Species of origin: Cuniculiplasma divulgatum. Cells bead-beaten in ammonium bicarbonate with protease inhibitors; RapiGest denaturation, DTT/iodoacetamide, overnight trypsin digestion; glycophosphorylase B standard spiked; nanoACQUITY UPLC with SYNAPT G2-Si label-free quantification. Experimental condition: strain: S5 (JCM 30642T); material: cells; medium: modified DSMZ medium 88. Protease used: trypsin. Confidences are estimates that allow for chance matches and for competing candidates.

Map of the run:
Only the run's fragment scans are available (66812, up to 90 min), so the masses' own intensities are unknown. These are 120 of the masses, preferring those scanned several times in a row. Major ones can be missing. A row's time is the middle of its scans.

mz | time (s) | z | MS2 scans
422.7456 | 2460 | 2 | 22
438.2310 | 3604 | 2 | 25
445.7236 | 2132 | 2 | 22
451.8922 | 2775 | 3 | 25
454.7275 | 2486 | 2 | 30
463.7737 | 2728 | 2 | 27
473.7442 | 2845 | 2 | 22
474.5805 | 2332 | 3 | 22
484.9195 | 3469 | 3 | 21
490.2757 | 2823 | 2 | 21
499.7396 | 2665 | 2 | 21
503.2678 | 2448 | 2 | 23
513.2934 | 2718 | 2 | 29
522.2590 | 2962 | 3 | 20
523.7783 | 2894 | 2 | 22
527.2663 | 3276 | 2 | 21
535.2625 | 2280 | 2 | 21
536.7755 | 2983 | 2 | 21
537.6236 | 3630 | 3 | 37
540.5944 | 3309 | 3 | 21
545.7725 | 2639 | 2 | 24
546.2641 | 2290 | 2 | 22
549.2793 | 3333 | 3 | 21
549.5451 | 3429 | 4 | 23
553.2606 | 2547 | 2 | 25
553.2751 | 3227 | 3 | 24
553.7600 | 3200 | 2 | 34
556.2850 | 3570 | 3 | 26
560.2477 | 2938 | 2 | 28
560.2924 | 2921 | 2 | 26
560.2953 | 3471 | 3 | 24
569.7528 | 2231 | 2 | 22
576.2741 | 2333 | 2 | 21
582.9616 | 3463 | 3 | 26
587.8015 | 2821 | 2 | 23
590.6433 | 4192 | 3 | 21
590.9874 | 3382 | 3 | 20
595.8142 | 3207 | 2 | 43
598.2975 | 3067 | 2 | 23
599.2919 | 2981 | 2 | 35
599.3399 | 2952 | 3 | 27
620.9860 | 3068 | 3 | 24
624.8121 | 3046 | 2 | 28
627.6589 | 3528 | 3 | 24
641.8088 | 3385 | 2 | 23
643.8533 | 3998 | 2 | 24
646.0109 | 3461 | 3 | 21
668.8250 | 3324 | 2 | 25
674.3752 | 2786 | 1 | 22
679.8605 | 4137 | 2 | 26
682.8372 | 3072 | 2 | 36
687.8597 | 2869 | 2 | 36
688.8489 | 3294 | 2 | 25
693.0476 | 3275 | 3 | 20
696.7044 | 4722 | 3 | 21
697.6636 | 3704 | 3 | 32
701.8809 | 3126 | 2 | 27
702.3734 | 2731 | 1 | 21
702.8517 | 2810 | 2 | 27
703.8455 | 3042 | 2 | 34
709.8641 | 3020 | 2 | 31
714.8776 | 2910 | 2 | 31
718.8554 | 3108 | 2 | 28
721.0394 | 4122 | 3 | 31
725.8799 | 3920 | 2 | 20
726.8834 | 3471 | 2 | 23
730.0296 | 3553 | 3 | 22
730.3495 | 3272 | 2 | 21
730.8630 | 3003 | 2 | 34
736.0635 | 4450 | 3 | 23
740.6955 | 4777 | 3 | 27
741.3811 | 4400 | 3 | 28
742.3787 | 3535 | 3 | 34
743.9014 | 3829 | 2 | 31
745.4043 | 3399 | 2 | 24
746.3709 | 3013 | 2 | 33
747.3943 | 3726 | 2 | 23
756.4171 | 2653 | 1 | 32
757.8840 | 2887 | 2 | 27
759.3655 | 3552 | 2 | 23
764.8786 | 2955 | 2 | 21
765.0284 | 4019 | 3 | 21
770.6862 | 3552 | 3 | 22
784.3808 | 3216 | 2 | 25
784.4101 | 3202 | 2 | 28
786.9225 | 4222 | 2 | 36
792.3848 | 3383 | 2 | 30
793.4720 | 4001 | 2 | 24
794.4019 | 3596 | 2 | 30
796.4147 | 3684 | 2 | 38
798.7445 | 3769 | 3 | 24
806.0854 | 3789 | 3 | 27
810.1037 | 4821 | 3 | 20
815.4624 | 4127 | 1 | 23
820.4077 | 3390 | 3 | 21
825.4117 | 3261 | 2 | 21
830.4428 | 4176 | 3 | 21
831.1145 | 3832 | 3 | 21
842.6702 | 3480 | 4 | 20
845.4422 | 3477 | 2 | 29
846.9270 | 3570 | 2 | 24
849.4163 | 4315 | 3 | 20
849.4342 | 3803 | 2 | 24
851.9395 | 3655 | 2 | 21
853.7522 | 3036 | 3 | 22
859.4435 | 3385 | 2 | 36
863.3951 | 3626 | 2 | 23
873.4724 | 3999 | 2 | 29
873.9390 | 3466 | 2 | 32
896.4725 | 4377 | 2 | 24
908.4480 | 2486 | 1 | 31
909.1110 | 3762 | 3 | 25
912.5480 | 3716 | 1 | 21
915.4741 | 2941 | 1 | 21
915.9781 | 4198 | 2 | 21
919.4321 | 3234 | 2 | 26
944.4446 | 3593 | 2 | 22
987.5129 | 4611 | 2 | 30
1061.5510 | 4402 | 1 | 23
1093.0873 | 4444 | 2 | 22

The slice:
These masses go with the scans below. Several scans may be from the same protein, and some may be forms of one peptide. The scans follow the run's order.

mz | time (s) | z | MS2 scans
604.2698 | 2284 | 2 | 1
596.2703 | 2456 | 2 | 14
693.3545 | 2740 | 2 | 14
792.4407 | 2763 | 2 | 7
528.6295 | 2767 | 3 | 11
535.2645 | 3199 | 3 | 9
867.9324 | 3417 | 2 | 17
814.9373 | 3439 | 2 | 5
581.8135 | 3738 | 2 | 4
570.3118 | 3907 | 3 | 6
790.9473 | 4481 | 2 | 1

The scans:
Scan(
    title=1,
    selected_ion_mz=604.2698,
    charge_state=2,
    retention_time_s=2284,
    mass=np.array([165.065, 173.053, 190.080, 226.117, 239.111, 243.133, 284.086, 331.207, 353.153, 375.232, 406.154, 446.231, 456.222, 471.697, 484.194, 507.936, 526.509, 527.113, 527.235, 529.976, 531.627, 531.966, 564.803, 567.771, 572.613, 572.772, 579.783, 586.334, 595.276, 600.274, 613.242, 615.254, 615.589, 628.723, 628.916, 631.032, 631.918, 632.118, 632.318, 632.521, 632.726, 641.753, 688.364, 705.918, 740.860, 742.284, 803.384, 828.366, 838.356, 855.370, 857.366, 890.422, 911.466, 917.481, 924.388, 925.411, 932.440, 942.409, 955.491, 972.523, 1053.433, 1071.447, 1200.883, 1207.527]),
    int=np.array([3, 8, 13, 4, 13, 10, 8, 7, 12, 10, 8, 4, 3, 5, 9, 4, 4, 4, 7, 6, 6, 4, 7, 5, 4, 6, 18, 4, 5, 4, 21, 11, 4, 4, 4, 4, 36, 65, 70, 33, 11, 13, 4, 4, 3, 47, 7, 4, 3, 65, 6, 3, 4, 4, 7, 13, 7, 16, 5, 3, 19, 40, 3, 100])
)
Peak identities: y_3 +GVR at 331.21 | y_4 +D at 446.23 | y_6 +EI at 688.36 | y_7 +D at 803.38 | y_8 +E at 932.44 | prec at 1207.53
First choice: M[Oxidation]QEDEIDGVR (prob. 90%)
Protein: Transcriptional regulator GfcR (gfcR, A0A1N5SGA0)

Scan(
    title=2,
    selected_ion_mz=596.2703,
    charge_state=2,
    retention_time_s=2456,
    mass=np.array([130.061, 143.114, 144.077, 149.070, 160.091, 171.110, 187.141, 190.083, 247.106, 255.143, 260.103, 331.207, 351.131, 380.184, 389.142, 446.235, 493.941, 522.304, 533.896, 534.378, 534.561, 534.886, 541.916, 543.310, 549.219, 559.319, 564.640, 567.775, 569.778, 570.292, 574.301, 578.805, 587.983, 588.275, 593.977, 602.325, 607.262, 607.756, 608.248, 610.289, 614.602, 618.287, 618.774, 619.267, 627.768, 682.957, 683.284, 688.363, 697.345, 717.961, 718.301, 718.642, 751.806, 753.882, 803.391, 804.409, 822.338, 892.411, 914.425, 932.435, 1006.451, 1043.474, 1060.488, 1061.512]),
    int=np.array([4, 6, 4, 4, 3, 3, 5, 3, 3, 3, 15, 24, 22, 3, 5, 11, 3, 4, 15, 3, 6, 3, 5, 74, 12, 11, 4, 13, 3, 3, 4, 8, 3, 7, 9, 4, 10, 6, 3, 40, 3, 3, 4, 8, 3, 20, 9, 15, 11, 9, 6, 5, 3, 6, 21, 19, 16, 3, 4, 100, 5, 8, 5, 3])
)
Compared with scan 1, the neutral mass is about 16.00 Da lighter. The peaks in common include scan 1's y_3, y_4, y_6, y_7 and y_8.
Peak identities: y_3 +GVR at 331.21 | y_4 +D at 446.24 | y_5 +I at 559.32 | y_6 +E at 688.36 | y_7 +D at 803.39 | y_8 +E at 932.44 | y_9 +Q at 1060.49 | b_2 +MQ at 260.10 | b_3 +E at 389.14 | y_8-H2O at 914.43 | y_9-NH3 at 1043.47
First choice: MQEDEIDGVR (prob. 99%)
Protein: Transcriptional regulator GfcR (gfcR, A0A1N5SGA0)

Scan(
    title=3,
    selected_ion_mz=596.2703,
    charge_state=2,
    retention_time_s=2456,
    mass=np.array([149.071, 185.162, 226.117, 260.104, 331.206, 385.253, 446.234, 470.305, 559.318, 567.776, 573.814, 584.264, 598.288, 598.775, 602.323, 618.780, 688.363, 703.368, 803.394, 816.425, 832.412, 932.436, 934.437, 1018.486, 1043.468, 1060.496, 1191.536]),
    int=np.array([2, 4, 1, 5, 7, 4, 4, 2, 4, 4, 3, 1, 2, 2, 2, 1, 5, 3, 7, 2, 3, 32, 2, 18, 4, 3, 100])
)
Same precursor as scan 2 and at about the same time. Recurring here: that scan's b_2, y_3, y_4, y_5, y_6, y_7, y_8 and y_9.
Peak identities: y_3 +GVR at 331.21 | y_4 +D at 446.23 | y_5 +I at 559.32 | y_6 +E at 688.36 | y_7 +D at 803.39 | y_8 +E at 932.44 | y_9 +Q at 1060.50 | b_2 +MQ at 260.10 | y_9-NH3 at 1043.47 | prec at 1191.54
First choice: MQEDEIDGVR (prob. 99%)
Protein: Transcriptional regulator GfcR (gfcR, A0A1N5SGA0)

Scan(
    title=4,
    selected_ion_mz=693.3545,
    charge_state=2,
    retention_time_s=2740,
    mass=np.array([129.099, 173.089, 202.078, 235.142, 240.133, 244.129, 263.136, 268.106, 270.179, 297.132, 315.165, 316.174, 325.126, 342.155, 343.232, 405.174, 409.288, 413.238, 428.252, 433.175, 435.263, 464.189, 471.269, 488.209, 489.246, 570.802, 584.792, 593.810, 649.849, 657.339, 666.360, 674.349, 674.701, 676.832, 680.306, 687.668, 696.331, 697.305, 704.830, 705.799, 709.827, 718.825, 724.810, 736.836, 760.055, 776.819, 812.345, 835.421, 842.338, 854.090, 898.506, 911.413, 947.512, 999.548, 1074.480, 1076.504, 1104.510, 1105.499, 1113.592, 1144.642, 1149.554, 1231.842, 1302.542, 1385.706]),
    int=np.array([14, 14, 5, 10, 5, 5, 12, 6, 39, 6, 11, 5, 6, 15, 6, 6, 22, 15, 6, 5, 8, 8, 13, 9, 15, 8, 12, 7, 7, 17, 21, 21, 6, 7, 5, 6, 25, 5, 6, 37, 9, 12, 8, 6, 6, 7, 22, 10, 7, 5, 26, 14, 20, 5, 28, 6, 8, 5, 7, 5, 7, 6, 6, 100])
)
Peak identities: y_8 at 898.51 | y_9 +T at 999.55 | y_10 +N at 1113.59 | y_12(2+) +NA at 649.85 | b_2 +SN at 202.08 | b_5 +ANT at 488.21 | prec at 1385.71
First choice: SNANTPEEAIIAR (prob. 90%)
Protein: pyruvate, phosphate dikinase (CPM_0519, A0A1N5TF93)

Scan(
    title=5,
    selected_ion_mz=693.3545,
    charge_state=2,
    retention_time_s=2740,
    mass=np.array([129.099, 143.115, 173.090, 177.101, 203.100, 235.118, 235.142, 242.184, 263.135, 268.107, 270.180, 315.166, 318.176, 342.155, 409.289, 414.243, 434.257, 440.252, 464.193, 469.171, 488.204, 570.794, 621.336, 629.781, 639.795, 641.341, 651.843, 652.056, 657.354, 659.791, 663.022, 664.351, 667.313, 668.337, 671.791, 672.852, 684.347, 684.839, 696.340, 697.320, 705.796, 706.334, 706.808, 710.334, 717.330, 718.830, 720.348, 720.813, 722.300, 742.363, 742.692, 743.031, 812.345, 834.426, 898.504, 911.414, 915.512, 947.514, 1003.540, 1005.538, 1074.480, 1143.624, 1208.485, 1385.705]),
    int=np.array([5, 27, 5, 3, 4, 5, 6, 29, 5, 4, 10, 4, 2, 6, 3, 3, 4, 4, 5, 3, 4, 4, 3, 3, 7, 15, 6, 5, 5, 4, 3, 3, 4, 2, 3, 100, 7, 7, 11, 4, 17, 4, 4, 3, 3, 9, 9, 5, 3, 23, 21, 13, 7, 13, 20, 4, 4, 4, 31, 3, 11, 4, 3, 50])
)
Peak identities: y_8 at 898.50 | b_5 at 488.20 | prec-H2O(2+) at 684.35 | prec-NH3(2+) at 684.84 | prec at 1385.71
First choice: SNANTPEEAIIAR (prob. 60%)
Protein: pyruvate, phosphate dikinase (CPM_0519, A0A1N5TF93), if the peptide is right

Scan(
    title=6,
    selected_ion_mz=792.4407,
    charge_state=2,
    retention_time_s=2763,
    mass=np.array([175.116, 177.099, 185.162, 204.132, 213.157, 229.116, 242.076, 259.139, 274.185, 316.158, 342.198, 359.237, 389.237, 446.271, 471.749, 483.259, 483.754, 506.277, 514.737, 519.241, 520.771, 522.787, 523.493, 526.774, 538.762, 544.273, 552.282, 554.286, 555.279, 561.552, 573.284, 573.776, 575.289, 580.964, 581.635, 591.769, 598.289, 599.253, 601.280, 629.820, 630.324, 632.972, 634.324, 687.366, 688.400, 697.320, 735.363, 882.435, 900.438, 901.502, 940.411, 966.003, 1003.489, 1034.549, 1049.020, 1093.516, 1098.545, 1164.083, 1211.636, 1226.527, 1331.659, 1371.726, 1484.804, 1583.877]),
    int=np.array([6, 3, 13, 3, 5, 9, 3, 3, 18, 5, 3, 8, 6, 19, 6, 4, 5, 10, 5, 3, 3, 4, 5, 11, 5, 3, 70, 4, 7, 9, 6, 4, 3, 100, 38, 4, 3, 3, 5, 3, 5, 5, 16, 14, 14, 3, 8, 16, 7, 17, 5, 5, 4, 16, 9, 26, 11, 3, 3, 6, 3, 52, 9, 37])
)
Peak identities: y_1 +R at 175.12 | y_2 +V at 274.19 | y_5 +ADD at 575.29 | y_9 at 1003.49 | y_11(2+) +VR at 629.82 | y_12 +L at 1371.73 | y_13 +I at 1484.80 | b_2 +VI at 213.16 | b_8-NH3(2+) at 446.27 | a_2 at 185.16 | prec at 1583.88
First choice: VILVRPETTADDVR (prob. 99%)
Protein: pyruvate, phosphate dikinase (CPM_0519, A0A1N5TF93)

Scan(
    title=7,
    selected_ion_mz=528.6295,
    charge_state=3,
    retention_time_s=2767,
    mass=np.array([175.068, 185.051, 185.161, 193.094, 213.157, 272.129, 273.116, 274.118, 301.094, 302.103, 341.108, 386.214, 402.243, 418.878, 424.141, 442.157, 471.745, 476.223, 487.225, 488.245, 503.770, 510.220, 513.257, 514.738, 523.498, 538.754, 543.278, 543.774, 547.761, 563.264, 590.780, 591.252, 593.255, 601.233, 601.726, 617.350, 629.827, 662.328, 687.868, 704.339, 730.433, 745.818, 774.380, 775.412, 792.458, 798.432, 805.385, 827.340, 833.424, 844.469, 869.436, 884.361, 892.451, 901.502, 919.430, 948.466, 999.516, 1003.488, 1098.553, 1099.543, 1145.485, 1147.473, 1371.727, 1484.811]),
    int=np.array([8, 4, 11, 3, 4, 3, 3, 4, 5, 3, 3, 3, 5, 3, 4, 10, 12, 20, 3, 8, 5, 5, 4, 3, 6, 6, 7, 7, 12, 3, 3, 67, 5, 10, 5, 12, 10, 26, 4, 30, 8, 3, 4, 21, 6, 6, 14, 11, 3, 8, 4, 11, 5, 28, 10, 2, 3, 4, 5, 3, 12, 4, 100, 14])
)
The same neutral mass as scan 6, at another charge and at about the same time. Shared peaks include that scan's b_2, y_9, y_11(2+), y_12 and y_13.
Peak identities: y_9 at 1003.49 | y_11(2+) +VR at 629.83 | y_12 +L at 1371.73 | y_13 +I at 1484.81 | b_2 +VI at 213.16 | a_2 at 185.16
First choice: VILVRPETTADDVR (prob. 90%)
Protein: pyruvate, phosphate dikinase (CPM_0519, A0A1N5TF93)

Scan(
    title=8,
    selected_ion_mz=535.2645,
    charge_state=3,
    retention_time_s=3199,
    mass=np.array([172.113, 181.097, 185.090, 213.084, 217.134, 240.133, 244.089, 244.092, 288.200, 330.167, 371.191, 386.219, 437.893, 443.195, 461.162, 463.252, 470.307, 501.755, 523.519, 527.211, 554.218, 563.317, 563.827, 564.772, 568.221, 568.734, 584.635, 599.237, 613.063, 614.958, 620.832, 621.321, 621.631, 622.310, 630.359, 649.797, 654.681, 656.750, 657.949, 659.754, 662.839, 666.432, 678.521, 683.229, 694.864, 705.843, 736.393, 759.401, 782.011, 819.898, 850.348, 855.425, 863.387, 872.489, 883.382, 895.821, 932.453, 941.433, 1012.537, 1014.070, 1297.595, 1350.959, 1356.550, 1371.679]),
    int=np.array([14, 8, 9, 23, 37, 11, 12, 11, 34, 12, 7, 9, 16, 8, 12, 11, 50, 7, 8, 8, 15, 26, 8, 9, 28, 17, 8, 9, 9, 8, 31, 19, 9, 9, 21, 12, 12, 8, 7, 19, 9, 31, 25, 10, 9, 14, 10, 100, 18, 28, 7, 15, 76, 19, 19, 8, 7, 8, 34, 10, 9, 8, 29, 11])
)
Peak identities: y_8(2+) at 463.25 | y_9 +S at 1012.54 | y_10(2+) +L at 563.32 | y_11(2+) +D at 620.83 | b_4-H2O at 461.16
First choice: ESFDLSVNHSVLEK (prob. 60%)
Protein: Type I phosphoribosyltransferase (CSP5_1747, A0A1N5WB69), if the peptide is right

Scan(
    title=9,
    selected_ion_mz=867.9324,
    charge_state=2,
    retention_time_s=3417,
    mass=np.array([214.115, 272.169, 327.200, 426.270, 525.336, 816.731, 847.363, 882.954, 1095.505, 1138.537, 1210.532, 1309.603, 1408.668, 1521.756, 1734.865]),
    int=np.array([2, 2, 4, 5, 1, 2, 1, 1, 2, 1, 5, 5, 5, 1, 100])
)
Peak identities: y_10 at 1095.51 | y_11 +D at 1210.53 | y_12 +V at 1309.60 | y_13 +V at 1408.67 | y_14 +L at 1521.76 | b_2 +NV at 214.12 | b_3 +L at 327.20 | b_4 +V at 426.27 | b_5 +V at 525.34 | prec at 1734.87
First choice: NVLVVDDITDTGQSMK (prob. 90%)
Protein: Type I phosphoribosyltransferase (CSP5_1747, A0A1N5WB69)

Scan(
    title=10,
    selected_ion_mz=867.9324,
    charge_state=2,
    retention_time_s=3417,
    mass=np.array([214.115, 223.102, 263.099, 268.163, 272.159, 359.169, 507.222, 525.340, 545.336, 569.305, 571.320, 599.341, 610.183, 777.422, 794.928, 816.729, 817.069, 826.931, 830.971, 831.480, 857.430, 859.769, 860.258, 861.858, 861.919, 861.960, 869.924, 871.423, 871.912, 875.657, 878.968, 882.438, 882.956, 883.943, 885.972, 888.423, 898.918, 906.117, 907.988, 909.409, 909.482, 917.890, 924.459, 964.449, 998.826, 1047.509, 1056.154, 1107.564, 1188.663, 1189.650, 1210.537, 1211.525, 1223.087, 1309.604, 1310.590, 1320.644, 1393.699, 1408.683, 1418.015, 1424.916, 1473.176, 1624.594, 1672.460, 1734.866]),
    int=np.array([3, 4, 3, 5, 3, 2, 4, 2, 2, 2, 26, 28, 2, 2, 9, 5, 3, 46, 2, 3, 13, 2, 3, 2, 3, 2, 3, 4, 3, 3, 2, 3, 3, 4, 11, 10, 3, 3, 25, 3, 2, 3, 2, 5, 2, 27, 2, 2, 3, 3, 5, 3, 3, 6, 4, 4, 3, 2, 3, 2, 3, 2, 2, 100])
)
The same precursor as scan 9 and at about the same time. Recurring here: that scan's b_2, b_5, y_11, y_12 and y_13.
Peak identities: y_11 at 1210.54 | y_12 +V at 1309.60 | y_13 +V at 1408.68 | b_2 +NV at 214.12 | b_5 +LVV at 525.34 | prec at 1734.87
First choice: NVLVVDDITDTGQSMK (prob. 90%)
Protein: Type I phosphoribosyltransferase (CSP5_1747, A0A1N5WB69)

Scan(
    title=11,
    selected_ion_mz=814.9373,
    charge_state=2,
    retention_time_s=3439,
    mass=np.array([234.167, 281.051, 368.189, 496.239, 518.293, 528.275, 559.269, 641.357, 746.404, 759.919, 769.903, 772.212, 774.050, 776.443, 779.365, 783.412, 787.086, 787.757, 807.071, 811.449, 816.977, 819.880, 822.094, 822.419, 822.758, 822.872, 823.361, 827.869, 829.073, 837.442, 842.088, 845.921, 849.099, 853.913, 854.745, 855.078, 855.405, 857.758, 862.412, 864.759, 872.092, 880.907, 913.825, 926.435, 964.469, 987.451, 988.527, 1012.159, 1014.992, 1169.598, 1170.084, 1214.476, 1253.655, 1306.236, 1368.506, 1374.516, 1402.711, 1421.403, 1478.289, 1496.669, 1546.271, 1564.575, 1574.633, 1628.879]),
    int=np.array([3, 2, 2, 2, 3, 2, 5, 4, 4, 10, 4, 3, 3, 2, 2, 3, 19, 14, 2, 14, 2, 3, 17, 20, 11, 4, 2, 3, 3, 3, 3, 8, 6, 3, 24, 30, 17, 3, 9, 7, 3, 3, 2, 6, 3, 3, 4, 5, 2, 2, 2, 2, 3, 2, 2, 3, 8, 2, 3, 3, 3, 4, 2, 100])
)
Peak identities: y_7 at 776.44 | y_12 at 1402.71 | b_10 at 1169.60 | y_11-H2O at 1253.66
First choice: ILMQMVHMGKAELK (prob. 50%) or ILSGGNVIEGPGNFVR (prob. 5%)
Different peptides fit this precursor.
Protein: Type I phosphoribosyltransferase (CSP5_1747, A0A1N5WB69), if the peptide is right

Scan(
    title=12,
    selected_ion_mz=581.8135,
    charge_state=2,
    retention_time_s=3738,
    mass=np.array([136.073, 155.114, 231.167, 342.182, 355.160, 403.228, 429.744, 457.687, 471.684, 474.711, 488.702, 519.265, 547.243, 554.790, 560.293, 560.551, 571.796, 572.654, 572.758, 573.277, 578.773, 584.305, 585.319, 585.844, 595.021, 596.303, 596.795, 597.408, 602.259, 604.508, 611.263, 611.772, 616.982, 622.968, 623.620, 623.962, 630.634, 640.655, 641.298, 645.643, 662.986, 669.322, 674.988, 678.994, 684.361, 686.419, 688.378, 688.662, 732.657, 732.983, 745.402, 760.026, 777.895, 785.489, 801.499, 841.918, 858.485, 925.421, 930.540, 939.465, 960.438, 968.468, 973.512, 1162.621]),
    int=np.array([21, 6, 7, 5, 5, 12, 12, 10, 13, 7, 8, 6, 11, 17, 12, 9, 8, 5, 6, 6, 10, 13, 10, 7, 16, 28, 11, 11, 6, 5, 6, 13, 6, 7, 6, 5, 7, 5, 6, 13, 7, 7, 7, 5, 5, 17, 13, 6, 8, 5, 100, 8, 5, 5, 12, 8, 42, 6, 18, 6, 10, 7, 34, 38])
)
Peak identities: y_5 at 597.41 | y_7 +GF at 801.50 | y_8 +E at 930.54 | prec at 1162.62
First choice: TMEGFPVIIR (prob. 55%)
Protein: pyruvate, phosphate dikinase (CPM_0519, A0A1N5TF93), if the peptide is right

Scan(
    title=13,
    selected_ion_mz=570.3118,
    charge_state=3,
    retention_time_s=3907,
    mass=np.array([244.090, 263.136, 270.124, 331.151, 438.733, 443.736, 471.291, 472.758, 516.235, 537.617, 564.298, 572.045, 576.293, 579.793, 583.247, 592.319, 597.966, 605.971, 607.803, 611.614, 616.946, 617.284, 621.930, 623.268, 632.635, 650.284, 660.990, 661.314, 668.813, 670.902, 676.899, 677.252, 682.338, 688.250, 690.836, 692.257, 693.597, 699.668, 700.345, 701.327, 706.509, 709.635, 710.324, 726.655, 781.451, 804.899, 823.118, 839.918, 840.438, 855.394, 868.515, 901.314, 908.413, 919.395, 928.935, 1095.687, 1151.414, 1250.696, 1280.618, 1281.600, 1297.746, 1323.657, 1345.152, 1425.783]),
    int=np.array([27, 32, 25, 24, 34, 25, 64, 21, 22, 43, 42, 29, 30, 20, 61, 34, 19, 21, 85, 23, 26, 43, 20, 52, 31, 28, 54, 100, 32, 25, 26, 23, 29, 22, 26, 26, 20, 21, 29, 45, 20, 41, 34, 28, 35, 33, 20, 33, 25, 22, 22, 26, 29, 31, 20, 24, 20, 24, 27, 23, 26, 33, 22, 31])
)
Peak identities: y_4 at 471.29 | y_7 +LFH at 868.52 | y_12 at 1425.78 | b_7-H2O at 710.32
First choice: VSPESLDILFHPQVK (prob. 60%)
Protein: pyruvate, phosphate dikinase (CPM_0519, A0A1N5TF93), if the peptide is right

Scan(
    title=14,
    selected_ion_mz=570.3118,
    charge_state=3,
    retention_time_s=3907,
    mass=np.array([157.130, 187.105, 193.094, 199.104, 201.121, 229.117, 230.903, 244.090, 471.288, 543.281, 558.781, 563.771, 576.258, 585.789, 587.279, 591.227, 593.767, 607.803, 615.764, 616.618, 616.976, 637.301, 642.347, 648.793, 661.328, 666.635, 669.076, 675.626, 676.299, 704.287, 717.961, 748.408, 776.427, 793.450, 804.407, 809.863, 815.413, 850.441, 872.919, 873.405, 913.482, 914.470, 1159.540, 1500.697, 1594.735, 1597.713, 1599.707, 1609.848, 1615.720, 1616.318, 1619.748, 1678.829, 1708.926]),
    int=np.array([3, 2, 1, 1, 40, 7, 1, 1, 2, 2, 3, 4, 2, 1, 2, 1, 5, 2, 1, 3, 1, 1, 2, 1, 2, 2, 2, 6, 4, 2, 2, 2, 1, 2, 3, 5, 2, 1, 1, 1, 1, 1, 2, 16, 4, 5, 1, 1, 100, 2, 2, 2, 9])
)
Peak identities: y_4 at 471.29 | y_14 at 1609.85 | b_2 +VS at 187.11 | prec at 1708.93
First choice: VSPESLDILFHPQVK (prob. 60%)
Protein: pyruvate, phosphate dikinase (CPM_0519, A0A1N5TF93), if the peptide is right

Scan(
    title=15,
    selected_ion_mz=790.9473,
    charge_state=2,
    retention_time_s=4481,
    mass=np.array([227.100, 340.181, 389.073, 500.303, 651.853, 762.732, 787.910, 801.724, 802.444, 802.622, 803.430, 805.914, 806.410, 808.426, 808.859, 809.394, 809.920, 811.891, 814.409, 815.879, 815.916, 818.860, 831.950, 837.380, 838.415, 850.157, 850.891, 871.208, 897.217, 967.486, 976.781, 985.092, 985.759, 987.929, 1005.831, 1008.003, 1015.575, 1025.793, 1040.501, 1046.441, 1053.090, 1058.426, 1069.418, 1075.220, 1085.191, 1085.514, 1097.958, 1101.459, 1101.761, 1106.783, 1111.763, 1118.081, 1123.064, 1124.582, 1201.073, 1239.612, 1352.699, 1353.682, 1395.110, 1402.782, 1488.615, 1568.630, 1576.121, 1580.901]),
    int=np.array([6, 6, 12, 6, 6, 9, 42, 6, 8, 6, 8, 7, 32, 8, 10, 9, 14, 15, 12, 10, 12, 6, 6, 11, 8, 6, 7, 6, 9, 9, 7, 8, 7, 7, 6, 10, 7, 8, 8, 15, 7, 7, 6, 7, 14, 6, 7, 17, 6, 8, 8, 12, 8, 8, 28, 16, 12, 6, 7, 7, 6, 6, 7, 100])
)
Peak identities: y_9 at 1015.58 | prec at 1580.90
First choice: IIPEIMIPLVGTER (prob. 60%)
Protein: pyruvate, phosphate dikinase (CPM_0519, A0A1N5TF93), if the peptide is right

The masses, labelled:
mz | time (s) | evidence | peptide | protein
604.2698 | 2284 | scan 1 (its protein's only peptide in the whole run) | M[Oxidation]QEDEIDGVR | gfcR (rests on one peptide)
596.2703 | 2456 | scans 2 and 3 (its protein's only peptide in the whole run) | MQEDEIDGVR | gfcR (rests on one peptide)
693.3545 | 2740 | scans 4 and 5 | SNANTPEEAIIAR | pyruvate, phosphate dikinase (A0A1N5TF93)
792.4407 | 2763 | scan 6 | VILVRPETTADDVR | pyruvate, phosphate dikinase (A0A1N5TF93)
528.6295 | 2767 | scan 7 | VILVRPETTADDVR | pyruvate, phosphate dikinase (A0A1N5TF93)
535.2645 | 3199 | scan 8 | ESFDLSVNHSVLEK (uncertain) | Type I phosphoribosyltransferase (A0A1N5WB69), if the peptide is right
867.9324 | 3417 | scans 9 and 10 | NVLVVDDITDTGQSMK | Type I phosphoribosyltransferase (A0A1N5WB69)
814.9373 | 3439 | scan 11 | ILMQMVHMGKAELK (uncertain) | Type I phosphoribosyltransferase (A0A1N5WB69), if the peptide is right
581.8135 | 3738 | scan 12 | TMEGFPVIIR (uncertain) | pyruvate, phosphate dikinase (A0A1N5TF93), if the peptide is right
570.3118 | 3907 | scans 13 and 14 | VSPESLDILFHPQVK (uncertain) | pyruvate, phosphate dikinase (A0A1N5TF93), if the peptide is right
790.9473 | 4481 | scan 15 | IIPEIMIPLVGTER (uncertain) | pyruvate, phosphate dikinase (A0A1N5TF93), if the peptide is right

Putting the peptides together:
- Scans 4, 6 and 7: 2 peptides of pyruvate, phosphate dikinase (CPM_0519, A0A1N5TF93). These scans cover residues 423-436 and 537-549 of its 891 residues. Scans 5, 12, 13, 14 and 15 may belong here too.